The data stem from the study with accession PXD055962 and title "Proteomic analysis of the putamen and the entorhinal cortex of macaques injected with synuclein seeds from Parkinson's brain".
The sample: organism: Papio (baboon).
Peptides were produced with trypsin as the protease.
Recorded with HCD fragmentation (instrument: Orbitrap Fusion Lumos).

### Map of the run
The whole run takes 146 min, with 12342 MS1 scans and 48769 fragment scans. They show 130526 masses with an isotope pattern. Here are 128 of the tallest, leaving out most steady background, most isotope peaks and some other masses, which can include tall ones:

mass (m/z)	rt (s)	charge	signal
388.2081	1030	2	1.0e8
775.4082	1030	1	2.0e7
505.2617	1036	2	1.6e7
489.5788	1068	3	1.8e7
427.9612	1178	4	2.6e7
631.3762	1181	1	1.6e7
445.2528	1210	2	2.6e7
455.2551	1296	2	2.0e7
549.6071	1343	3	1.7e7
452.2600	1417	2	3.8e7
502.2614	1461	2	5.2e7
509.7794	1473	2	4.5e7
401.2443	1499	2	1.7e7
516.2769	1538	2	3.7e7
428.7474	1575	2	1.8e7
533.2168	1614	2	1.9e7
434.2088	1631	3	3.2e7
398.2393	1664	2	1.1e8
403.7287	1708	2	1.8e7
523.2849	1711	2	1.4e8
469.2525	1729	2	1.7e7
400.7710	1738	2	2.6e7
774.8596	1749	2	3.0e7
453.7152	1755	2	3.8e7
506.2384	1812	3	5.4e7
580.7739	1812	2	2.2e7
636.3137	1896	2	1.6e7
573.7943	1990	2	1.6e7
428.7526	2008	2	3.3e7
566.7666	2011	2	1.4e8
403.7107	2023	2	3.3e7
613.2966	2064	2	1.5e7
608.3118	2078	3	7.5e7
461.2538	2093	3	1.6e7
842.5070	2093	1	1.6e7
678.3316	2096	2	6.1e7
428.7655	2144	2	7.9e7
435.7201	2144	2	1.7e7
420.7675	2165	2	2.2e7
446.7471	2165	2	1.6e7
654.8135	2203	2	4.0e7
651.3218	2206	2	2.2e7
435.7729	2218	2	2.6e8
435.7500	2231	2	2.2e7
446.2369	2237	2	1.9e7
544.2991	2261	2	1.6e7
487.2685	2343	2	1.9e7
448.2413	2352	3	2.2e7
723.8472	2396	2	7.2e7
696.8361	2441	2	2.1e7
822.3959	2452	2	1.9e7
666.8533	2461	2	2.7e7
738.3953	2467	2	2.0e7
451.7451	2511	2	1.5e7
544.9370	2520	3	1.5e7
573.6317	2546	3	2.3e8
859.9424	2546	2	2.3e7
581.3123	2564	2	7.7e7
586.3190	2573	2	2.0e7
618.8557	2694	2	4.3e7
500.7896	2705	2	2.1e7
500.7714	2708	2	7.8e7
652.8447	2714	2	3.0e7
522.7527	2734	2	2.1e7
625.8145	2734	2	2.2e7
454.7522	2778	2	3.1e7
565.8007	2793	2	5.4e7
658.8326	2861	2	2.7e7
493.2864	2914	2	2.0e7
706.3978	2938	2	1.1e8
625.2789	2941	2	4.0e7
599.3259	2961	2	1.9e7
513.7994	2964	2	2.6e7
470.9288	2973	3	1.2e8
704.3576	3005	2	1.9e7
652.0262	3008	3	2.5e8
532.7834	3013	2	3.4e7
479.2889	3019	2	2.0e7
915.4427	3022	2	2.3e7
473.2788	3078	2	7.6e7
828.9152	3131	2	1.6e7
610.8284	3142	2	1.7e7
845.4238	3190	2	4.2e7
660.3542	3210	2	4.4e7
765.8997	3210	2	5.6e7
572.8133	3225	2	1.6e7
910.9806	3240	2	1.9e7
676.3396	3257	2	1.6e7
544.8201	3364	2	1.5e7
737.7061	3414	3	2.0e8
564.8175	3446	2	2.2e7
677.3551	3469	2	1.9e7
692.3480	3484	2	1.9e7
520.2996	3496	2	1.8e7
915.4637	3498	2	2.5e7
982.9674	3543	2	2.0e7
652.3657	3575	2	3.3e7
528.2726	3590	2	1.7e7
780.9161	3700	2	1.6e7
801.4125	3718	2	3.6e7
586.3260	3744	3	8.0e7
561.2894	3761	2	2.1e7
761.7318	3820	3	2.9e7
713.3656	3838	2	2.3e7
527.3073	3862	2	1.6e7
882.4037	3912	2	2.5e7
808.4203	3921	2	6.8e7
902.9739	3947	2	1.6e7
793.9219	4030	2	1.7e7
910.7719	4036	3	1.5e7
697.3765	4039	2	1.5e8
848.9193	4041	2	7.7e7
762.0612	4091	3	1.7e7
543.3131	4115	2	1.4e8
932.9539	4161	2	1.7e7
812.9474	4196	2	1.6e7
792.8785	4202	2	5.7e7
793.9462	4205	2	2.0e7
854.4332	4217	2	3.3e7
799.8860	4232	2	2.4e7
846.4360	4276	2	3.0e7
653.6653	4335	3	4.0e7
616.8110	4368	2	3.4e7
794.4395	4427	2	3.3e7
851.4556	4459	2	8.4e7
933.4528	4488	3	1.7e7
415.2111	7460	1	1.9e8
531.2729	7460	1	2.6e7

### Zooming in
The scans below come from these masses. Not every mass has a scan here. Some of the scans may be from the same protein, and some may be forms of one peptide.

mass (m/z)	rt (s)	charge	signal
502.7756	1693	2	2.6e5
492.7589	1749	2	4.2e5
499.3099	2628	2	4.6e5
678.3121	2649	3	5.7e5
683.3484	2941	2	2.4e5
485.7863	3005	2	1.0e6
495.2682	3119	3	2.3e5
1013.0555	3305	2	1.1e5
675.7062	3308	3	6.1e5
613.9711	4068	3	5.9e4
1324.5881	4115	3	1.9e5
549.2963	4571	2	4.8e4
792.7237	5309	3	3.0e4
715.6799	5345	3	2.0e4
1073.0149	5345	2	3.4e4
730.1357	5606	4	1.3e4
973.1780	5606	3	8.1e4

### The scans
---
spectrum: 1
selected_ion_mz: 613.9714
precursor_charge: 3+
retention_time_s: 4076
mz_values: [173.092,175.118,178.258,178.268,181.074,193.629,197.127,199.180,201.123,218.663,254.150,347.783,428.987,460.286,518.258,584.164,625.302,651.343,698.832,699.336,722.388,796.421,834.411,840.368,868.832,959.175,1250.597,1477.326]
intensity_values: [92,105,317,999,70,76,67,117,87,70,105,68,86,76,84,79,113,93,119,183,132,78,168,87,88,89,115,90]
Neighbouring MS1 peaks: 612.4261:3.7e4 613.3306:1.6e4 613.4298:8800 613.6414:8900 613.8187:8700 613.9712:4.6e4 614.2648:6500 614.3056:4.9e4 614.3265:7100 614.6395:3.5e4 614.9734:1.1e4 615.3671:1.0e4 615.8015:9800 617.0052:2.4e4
Peaks accounted for: y1 (175.118); y5 (651.343); y6 (722.388); y11^2+ (625.302); y12^2+ (698.832); b2 (173.092); b9 (834.411); y12^2+ 13C (699.336)
Peptide call: TAGTLFGEGFHAFLTDR, highly likely, 90%
Source protein: ATPase family AAA domain containing 3A (ATAD3A, A0A096NYH0, Papio anubis)

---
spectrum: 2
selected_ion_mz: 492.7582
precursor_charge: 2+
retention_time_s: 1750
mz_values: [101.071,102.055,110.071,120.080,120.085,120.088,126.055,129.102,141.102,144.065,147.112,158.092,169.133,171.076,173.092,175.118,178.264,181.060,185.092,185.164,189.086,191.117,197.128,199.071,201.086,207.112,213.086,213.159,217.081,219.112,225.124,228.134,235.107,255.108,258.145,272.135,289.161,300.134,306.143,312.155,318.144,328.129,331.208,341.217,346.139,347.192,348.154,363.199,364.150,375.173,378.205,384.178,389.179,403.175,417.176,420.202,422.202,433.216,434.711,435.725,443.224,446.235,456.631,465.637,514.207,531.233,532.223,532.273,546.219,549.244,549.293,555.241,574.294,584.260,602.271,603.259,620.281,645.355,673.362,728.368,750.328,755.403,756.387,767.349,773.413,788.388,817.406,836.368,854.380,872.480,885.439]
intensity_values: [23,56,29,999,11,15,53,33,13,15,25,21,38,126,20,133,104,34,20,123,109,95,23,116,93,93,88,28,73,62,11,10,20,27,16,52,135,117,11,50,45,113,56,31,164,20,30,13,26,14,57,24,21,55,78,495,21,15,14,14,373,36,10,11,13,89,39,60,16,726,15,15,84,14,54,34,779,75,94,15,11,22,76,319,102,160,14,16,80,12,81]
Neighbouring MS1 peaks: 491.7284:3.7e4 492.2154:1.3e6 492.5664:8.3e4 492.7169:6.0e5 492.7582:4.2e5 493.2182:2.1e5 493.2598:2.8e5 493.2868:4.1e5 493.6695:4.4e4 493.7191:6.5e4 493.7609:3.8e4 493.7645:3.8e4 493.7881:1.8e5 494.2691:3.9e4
Peaks accounted for: y1 (175.118); y3 (331.208); y4 (446.235); y5 (574.294); y6 (673.362); y7 (788.388); y8 (885.439); y8^2+ (443.224); b2 (197.128); b3 (312.155); y1-NH3 (158.092); y8-NH3^2+ (434.711); a2 (169.133); Imm-Q (101.071)
Peptide call: VPDVQDGVR, highly likely, 90%
Source protein: Plectin (PLEC, A0A8I5N612, Papio anubis)
Probable co-eluting peptide: ESFAEMNR, charge 2, m/z 492.21; its peaks: b2 (217.081); y2 (289.161); b3 (364.150); y3 (420.202); y4 (549.244); y5 (620.281); y6 (767.349); y7 (854.380)

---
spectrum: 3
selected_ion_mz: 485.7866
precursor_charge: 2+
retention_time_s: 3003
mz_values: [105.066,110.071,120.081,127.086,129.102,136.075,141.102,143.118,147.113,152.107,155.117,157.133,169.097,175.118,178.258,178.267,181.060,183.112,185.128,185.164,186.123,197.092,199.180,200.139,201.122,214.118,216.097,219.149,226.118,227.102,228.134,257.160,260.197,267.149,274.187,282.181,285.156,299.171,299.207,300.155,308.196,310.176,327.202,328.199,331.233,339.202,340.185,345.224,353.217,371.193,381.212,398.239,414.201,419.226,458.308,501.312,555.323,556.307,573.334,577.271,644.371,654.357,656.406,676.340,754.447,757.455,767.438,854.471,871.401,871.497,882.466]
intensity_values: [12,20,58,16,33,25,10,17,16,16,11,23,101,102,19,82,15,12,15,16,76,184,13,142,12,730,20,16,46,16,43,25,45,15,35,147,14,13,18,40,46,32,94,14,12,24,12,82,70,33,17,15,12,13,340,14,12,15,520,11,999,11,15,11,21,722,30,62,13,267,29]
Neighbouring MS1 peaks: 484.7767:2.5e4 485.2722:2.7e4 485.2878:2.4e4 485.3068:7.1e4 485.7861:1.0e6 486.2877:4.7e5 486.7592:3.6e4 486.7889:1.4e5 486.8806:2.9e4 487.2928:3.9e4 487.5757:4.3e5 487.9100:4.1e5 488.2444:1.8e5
Peaks accounted for: y1 (175.118); y2 (274.187); y3 (345.224); y4 (458.308); y5 (573.334); y6 (644.371); y7 (757.455); y8 (871.497); b2 (214.118); b3 (327.202); b4 (398.239); y2-NH3 (257.160); y3-NH3 (328.199); y5-H2O (555.323); y5-NH3 (556.307); y8-NH3 (854.471); b2-NH3 (197.092); b3-NH3 (310.176); b4-NH3 (381.212); a2 (186.123); a3 (299.207); IA-CO internal (157.133); IA internal (185.128); NI-CO internal (200.139); NI internal (228.134); NIA internal (299.171); IAD internal (300.155); ADLA internal (371.193); NIAD internal (414.201)
Peptide call: VNIADLAVR, almost certain, 99%
Source protein: Contactin associated protein 1 (CNTNAP1, A0A096P5U7, Papio anubis)

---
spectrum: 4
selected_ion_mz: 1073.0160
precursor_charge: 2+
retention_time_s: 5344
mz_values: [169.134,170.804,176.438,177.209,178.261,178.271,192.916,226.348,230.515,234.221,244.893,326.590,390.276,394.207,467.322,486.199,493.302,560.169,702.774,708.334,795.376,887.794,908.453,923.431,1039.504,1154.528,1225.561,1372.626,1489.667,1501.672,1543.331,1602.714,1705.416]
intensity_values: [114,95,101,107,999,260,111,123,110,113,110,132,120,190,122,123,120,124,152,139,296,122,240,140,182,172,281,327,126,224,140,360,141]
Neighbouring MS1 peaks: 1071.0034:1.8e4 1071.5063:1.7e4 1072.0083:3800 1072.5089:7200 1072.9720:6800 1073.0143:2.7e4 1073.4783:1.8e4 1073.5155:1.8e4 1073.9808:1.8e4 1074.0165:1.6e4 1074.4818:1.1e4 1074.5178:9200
Peaks accounted for: y7 (708.334); y8 (795.376); y9 (908.453); y10 (1039.504); y11 (1154.528); y12 (1225.561); y13 (1372.626); y14 (1501.672); y15 (1602.714)
Peptide call: AGTLSITEFADMLSGNASGFR, highly likely, 90%
Source protein: Plectin (PLEC, A0A8I5N612, Papio anubis)

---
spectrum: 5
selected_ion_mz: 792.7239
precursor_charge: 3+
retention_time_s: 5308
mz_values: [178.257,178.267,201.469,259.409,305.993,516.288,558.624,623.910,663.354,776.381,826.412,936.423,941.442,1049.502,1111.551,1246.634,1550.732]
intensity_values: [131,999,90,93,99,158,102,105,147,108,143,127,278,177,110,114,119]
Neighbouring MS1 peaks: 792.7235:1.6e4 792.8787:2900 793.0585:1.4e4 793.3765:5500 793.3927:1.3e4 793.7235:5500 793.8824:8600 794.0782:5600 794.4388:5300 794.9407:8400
Peaks accounted for: y5 (516.288); y6 (663.354); y7 (826.412); y8 (941.442); b9 (936.423); b10 (1049.502); b15 (1550.732); b12-NH3 (1246.634)
Peptide call: (pyro)-QGTFPHGIDILTTADYFAVGNR, highly likely, 90%
Source protein: Tubulin-specific chaperone D (TBCD, A0A096NTQ7, Papio anubis)

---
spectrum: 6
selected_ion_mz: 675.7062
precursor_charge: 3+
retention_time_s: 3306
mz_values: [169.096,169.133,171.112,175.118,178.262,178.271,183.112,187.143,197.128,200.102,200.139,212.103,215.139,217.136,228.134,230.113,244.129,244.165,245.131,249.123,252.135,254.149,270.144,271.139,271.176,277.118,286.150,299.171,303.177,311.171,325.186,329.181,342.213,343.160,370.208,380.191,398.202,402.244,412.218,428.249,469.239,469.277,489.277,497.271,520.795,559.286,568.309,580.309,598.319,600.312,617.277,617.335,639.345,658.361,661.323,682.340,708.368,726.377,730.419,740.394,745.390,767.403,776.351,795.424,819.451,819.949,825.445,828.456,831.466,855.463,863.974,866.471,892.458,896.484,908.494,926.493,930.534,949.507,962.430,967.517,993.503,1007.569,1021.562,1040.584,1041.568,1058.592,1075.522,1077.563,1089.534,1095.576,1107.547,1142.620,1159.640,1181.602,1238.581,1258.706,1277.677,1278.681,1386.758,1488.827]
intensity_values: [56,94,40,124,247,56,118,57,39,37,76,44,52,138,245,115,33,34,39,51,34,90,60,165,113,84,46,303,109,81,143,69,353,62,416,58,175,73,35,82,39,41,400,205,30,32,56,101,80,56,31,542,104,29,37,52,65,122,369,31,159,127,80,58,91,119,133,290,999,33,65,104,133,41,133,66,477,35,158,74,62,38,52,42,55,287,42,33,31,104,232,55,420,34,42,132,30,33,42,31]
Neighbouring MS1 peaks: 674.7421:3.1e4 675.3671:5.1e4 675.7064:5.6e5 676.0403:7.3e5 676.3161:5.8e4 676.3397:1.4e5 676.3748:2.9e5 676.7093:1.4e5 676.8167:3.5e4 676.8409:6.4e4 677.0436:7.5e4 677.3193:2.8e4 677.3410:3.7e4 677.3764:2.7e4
Peaks accounted for: y1 (175.118); y2 (303.177); y3 (402.244); y4 (489.277); y5 (617.335); y6 (730.419); y7 (831.466); y8 (930.534); y9 (1058.592); y10 (1159.640); y11 (1258.706); y12 (1386.758); y15^2+ (828.456); y16^2+ (863.974); b3 (228.134); b4 (299.171); b5 (370.208); b8 (639.345); b9 (767.403); b10 (866.471); b11 (967.517); b12 (1095.576); y2-NH3 (286.150); y5-NH3 (600.312); y9-H2O (1040.584); y9-NH3 (1041.568); y9-H2O^2+ (520.795); y10-NH3 (1142.620); y15-H2O^2+ (819.451); y15-NH3^2+ (819.949); y16-NH3^2+ (855.463); b11-H2O (949.507); b12-H2O (1077.563); b14-H2O (1277.677); a3 (200.139); a4 (271.176); a5 (342.213); AP internal (169.096); VA internal (171.112); TL-CO internal (187.143); TL-H2O internal (197.128); TQ-H2O internal (212.103); TL internal (215.139); TQ internal (230.113); PAT-H2O internal (252.135); PAT internal (270.144); AAPA internal (311.171); TQV internal (329.181); PATQ internal (398.202); PATQV internal (497.271); PATQVT internal (598.319); b14-H2O 13C (1278.681)
Peptide call: AGVAAPATQVTQVTLQSVQR, almost certain, 99%
Source protein: Plectin (PLEC, A0A8I5N612, Papio anubis)
Probable co-eluting peptide: IMNTFSVMPSPK, charge 2, m/z 676.34; its peaks: y2 (244.165); b2 (245.131); y4 (428.249); y5 (559.286); y6 (658.361); y7 (745.390); y8 (892.458); y9 (993.503); y10 (1107.547); y11 (1238.581)

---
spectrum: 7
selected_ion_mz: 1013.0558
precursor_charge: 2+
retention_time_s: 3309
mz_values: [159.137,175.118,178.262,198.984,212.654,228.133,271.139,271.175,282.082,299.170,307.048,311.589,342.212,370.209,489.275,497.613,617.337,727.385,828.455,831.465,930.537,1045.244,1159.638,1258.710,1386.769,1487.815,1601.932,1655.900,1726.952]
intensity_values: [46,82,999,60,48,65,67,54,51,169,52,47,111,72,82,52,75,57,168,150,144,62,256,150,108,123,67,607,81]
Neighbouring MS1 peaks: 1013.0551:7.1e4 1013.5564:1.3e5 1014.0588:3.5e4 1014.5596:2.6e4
The same neutral mass as scan 6, at another charge and at about the same time. Shared peaks include that scan's y4, y5, y7, y8, y10, y11, y12 and y15^2+.
Peaks accounted for: y1 (175.118); y4 (489.275); y5 (617.337); y7 (831.465); y8 (930.537); y10 (1159.638); y11 (1258.710); y12 (1386.769); y13 (1487.815); y15 (1655.900); y15^2+ (828.455); y16 (1726.952); b3 (228.133); b4 (299.170); b5 (370.209); a4 (271.175); a5 (342.212)
Peptide call: AGVAAPATQVTQVTLQSVQR, almost certain, 99%
Source protein: Plectin (PLEC, A0A8I5N612, Papio anubis)

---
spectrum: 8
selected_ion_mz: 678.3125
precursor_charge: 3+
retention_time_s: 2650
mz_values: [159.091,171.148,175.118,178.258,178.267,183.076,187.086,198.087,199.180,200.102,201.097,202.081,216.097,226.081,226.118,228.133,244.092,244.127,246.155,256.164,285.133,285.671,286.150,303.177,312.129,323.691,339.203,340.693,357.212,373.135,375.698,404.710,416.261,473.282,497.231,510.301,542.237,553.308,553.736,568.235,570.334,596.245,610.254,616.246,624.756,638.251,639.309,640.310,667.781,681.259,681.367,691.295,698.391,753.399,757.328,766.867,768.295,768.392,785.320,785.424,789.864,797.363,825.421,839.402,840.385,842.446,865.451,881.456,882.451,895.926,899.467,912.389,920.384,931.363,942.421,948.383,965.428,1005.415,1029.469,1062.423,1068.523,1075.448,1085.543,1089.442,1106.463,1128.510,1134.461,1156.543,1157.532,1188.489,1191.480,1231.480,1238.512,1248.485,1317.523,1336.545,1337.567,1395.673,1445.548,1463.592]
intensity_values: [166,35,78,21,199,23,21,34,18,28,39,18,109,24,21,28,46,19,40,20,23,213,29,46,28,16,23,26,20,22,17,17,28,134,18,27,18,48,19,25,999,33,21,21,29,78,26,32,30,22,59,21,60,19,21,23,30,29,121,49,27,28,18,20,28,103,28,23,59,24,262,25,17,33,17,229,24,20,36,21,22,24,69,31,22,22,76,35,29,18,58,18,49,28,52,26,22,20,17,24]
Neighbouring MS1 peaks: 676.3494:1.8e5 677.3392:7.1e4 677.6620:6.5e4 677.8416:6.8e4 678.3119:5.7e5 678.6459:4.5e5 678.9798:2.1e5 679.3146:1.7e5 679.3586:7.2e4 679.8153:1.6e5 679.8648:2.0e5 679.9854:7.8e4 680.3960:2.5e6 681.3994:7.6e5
Peaks accounted for: y1 (175.118); y2 (303.177); y3 (416.261); y4 (473.282); y5 (570.334); y5^2+ (285.671); y6 (698.391); y7 (785.424); y8 (842.446); y9 (899.467); y10 (1085.543); y12 (1395.673); y13^2+ (766.867); b2 (244.092); b3 (373.135); b5 (638.251); b6 (785.320); b7 (948.383); b8 (1134.461); b9 (1191.480); b9^2+ (596.245); b10^2+ (624.756); b12 (1463.592); y2-NH3 (286.150); y5-NH3 (553.308); y6-NH3 (681.367); y7-NH3 (768.392); y8-NH3 (825.421); y9-H2O (881.456); y10-NH3 (1068.523); b2-H2O (226.081); b6-NH3 (768.295); b7-NH3 (931.363); b10-NH3 (1231.480); b10-NH3^2+ (616.246); b11-H2O (1317.523); a2 (216.097); a5 (610.254); a6 (757.328); a7 (920.384); a8 (1106.463); GGS internal (202.081); QP internal (226.118); HF internal (285.133); EQHF internal (542.237); Imm-W (159.091)
Peptide call: NEEQHFYWGGSQPGIQR, almost certain, 99%
Source protein: Contactin associated protein 1 (CNTNAP1, A0A096P5U7, Papio anubis)

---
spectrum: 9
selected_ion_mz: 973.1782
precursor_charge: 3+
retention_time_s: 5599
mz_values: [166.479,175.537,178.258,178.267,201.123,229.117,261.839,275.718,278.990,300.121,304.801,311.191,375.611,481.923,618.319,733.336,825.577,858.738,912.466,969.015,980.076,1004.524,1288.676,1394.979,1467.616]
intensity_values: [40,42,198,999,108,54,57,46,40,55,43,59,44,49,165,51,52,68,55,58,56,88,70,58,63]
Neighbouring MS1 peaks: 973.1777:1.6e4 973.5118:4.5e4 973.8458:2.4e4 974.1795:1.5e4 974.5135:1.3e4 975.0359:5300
Peaks accounted for: y6 (618.319); y7 (733.336); y18^2+ (912.466); y19^2+ (969.015); y20^2+ (1004.524); y26^2+ (1288.676); b2 (229.117); a2 (201.123); PSD internal (300.121)
Peptide call: DLLPSDVAVALLEAQAGTGHIIDPSTSAR, highly likely, 90%
Source protein: Plectin (PLEC, A0A8I5N612, Papio anubis)

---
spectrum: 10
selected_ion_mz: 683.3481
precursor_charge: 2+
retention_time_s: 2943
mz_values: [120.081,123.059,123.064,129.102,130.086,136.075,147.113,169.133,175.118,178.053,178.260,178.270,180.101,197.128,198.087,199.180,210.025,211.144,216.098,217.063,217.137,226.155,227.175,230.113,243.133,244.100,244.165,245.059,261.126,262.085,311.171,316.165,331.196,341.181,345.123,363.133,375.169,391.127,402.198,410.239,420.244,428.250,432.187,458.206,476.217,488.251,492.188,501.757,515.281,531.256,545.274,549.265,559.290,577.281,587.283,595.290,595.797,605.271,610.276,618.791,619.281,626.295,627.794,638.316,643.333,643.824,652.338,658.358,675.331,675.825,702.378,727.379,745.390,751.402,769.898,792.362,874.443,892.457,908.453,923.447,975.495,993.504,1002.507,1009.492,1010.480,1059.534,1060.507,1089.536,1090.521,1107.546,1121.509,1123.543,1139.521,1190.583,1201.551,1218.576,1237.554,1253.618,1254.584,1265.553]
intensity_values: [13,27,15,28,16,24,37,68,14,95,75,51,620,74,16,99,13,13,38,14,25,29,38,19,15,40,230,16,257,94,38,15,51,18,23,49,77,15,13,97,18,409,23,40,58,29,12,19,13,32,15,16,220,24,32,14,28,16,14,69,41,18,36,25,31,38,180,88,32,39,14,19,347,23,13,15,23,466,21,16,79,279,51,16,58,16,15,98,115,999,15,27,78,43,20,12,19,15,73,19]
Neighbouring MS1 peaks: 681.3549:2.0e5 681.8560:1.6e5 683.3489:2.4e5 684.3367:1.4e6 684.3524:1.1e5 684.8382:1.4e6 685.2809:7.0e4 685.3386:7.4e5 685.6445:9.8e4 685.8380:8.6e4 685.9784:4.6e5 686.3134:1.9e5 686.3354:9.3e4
Peaks accounted for: y1 (147.113); y4 (420.244); y6 (638.316); y7 (751.402); y9 (923.447); y10 (1010.480); y11 (1139.521); b2 (227.175); y1-H2O (129.102); y1-NH3 (130.086); y11-H2O (1121.509); a2 (199.180)
Peptide call: LLESGDLSMSSVK, highly likely, 90%
Source protein: AP-3 complex subunit delta (AP3D1, A0A0A0MVH6, Papio anubis)
Probable co-eluting peptide: IM(ox)NTFSVMPSPK, charge 2, m/z 684.34; its peaks: y2 (244.165); b2 (261.126); y3 (331.196); b3 (375.169); y4 (428.250); b4 (476.217); y5 (559.290); y6 (658.358); y7 (745.390); y8 (892.457); y9 (993.504); y10 (1107.546); y11 (1254.584)

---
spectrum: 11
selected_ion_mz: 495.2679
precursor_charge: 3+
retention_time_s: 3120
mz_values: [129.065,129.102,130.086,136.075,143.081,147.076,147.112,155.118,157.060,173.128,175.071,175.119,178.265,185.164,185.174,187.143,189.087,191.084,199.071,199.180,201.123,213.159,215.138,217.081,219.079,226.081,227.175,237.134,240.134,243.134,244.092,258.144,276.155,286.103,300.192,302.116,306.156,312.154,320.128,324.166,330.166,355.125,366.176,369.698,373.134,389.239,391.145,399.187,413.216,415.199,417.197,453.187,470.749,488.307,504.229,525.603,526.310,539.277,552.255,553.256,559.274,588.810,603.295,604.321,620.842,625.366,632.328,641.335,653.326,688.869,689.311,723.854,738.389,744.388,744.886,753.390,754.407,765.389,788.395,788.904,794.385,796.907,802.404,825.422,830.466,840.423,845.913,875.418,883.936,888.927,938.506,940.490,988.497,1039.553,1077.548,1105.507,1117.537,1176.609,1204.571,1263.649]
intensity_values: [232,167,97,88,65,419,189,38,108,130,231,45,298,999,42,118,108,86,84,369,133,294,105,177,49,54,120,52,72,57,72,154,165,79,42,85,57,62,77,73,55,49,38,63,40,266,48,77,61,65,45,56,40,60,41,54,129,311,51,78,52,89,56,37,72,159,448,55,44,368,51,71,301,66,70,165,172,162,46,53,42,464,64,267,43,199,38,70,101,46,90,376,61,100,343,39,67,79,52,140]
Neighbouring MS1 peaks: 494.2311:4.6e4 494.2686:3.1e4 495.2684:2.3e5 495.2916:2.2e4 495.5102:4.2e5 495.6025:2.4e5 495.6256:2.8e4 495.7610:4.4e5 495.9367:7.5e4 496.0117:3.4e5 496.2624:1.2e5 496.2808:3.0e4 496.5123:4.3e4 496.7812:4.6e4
Peaks accounted for: y1 (175.119); y4 (526.310); y5 (641.335); y6 (738.389); y6^2+ (369.698); y7 (825.422); y7^2+ (413.216); y8 (938.506); y9 (1039.553); b2 (227.175); b9-H2O (940.490); a2 (199.180)
Peptide call: LLSMTLSPDLHTR, almost certain, 99%
Source protein: Tubulin-specific chaperone D (TBCD, A0A096NTQ7, Papio anubis)
Probable co-eluting peptide: VLSSSEISVHWEHVLEK, charge 4, m/z 495.51; its peaks: y1 (147.112); b2 (213.159); y2 (276.155); b3 (300.192); y3 (389.239); y4 (488.307); b6 (603.295); y5 (625.366); y6 (754.407); y8 (1077.548); y9 (1176.609); y10 (1263.649)

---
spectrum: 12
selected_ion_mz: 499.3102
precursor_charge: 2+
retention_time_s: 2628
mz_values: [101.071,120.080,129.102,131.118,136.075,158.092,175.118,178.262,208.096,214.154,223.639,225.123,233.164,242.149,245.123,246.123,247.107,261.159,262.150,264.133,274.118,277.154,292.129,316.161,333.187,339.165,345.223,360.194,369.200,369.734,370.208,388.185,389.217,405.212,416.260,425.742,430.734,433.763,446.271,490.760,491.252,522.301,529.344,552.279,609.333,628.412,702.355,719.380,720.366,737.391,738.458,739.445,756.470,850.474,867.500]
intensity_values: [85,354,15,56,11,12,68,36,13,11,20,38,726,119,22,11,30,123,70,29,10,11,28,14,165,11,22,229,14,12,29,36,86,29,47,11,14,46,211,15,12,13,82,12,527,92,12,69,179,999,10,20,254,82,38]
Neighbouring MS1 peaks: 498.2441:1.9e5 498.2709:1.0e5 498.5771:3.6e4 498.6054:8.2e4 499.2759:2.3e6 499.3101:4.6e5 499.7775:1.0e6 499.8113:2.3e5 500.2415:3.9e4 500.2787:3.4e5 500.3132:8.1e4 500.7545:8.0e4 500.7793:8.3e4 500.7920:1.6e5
Peaks accounted for: y1 (175.118); y3 (345.223); y4 (416.260); y5 (529.344); y6 (628.412); y7 (756.470); b2 (242.149); b3 (370.208); y1-NH3 (158.092); y7-NH3 (739.445); y8-NH3 (867.500); b2-NH3 (225.123); a2 (214.154); Imm-Q (101.071)
Peptide call: LQQVLAGLR, almost certain, 99%
Source protein: Tubulin-specific chaperone D (TBCD, A0A096NTQ7, Papio anubis)
Probable co-eluting peptide: FIQYLASR, charge 2, m/z 499.28; its peaks: b2 (261.159); y2 (262.150); y3 (333.187); b3 (389.217); y4 (446.271); b4 (552.279); y5 (609.333); y6 (737.391); y7 (850.474)

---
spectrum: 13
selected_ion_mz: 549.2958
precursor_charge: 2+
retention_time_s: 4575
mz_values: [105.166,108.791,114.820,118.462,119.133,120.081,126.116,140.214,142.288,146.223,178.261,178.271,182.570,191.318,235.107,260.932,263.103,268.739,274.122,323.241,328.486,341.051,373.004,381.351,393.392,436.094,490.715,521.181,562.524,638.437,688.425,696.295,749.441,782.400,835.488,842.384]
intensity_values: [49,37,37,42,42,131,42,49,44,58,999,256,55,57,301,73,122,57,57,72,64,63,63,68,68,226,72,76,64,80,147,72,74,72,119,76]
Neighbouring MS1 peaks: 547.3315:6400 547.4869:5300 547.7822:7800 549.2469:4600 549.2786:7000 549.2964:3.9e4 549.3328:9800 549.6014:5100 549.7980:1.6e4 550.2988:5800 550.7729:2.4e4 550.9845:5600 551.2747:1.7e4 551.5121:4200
Peaks accounted for: y6 (688.425); y7 (835.488); b2 (263.103); a2 (235.107); Imm-F (120.081)
Peptide call: DFFSVIIEK, highly likely, 90%
Source protein: Glutathione S-transferase kappa (GSTK1, A0A2I3N8T9, Papio anubis)

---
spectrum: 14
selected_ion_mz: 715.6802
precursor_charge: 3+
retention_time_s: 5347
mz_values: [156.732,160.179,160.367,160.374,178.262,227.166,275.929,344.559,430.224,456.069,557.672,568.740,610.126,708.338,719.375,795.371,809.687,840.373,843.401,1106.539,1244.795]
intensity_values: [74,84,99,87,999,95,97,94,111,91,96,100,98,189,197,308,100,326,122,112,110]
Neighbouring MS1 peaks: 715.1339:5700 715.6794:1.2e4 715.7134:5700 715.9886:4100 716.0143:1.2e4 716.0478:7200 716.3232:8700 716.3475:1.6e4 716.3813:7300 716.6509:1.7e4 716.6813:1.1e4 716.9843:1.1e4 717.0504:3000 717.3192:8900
Peaks accounted for: y7 (708.338); y8 (795.371); b5 (430.224); b11 (1106.539)
Peptide call: AGTLSITEFADMLSGNASGFR, about even, 60% / something unlisted, about even, 40%
Source protein: Plectin (PLEC, A0A8I5N612, Papio anubis), if the peptide is right

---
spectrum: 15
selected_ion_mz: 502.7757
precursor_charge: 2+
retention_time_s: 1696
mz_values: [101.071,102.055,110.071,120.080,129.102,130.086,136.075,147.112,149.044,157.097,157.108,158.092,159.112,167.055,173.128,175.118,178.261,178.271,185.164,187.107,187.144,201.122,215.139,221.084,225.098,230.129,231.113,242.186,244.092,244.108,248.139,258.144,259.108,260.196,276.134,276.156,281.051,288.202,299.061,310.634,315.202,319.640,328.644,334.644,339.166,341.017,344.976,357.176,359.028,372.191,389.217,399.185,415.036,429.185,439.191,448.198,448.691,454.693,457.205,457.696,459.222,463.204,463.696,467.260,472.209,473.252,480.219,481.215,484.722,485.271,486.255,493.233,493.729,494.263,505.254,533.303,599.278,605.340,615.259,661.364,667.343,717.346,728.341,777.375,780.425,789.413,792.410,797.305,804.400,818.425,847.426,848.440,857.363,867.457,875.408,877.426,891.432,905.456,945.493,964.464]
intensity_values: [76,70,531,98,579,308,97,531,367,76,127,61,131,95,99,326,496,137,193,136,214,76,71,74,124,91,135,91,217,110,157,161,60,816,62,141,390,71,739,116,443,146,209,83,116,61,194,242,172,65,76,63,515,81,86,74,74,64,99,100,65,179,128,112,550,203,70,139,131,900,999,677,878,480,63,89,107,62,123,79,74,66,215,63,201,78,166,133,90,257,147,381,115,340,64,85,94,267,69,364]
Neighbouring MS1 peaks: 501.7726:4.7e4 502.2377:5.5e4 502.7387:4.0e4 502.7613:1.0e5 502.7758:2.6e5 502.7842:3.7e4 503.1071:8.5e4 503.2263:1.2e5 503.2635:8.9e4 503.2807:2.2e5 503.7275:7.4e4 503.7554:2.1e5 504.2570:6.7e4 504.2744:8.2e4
Peaks accounted for: y1 (175.118); y2 (288.202); y4 (505.254); y7 (848.440); b6 (717.346); y1-H2O (157.108); y1-NH3 (158.092); prec-NH3^2+ (494.263); Imm-F (120.080)
Peptide call: RPFVGC(cam)LR, highly likely, 90%
Source protein: Contactin associated protein 1 (CNTNAP1, A0A096P5U7, Papio anubis)

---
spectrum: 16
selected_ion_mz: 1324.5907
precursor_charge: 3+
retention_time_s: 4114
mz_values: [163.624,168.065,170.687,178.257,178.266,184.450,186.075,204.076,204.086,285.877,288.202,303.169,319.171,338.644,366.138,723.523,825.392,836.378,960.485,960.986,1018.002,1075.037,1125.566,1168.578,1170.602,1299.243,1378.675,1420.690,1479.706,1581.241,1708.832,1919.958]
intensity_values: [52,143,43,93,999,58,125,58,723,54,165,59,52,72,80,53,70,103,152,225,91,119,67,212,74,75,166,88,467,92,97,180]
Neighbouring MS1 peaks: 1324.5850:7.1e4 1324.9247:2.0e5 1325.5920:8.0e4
Peaks accounted for: y2 (288.202); y6 (825.392); y9 (1168.578); y17 (1919.958); y17^2+ (960.485); y18^2+ (1018.002); b8 (836.378); ox HexNAc-2H2O (168.065); ox HexNAc-H2O (186.075); ox HexNAc (204.086); ox HexHexNAc (366.138); Y1^2+ (1479.706); Y2^2+ (1581.241); y17^2+ 13C (960.986)
Peptide call: TSGN(HexNAc2Hex5)FTIDPDGSGPLKPFVVYC(cam)DIR, highly likely, 90%
Source protein: Contactin associated protein 1 (CNTNAP1, A0A096P5U7, Papio anubis)

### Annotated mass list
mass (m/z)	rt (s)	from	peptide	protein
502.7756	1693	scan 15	RPFVGC(cam)LR	CNTNAP1
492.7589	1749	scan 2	VPDVQDGVR	PLEC
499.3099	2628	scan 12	LQQVLAGLR	TBCD
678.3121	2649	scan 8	NEEQHFYWGGSQPGIQR	CNTNAP1
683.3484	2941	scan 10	LLESGDLSMSSVK	AP3D1
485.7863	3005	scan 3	VNIADLAVR	CNTNAP1
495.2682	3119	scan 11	LLSMTLSPDLHTR	TBCD
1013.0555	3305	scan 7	AGVAAPATQVTQVTLQSVQR	PLEC
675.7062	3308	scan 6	AGVAAPATQVTQVTLQSVQR	PLEC
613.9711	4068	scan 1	TAGTLFGEGFHAFLTDR	ATAD3A
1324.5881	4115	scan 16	TSGN(HexNAc2Hex5)FTIDPDGSGPLKPFVVYC(cam)DIR	CNTNAP1
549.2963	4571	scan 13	DFFSVIIEK	GSTK1
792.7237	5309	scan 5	(pyro)-QGTFPHGIDILTTADYFAVGNR	TBCD
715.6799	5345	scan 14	AGTLSITEFADMLSGNASGFR (uncertain)	PLEC, if the peptide is right
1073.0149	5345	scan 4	AGTLSITEFADMLSGNASGFR	PLEC
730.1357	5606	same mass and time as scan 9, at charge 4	DLLPSDVAVALLEAQAGTGHIIDPSTSAR	PLEC
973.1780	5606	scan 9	DLLPSDVAVALLEAQAGTGHIIDPSTSAR	PLEC

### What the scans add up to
- Scans 2, 4, 6, 7 and 9: 4 peptides of Plectin (PLEC, A0A8I5N612, Papio anubis). These scans cover residues 340-348, 569-588, 3166-3194 and 4343-4363 of its 4666 residues. Scan 14 may belong here too.
- Scans 3, 8, 15 and 16: 4 peptides of Contactin associated protein 1 (CNTNAP1, A0A096P5U7, Papio anubis). These scans cover residues 332-340, 594-618, 698-714 and 925-932 of its 1380 residues.
- Scans 5, 11 and 12: 3 peptides of Tubulin-specific chaperone D (TBCD, A0A096NTQ7, Papio anubis). These scans cover residues 521-542, 606-618 and 791-799 of its 1255 residues.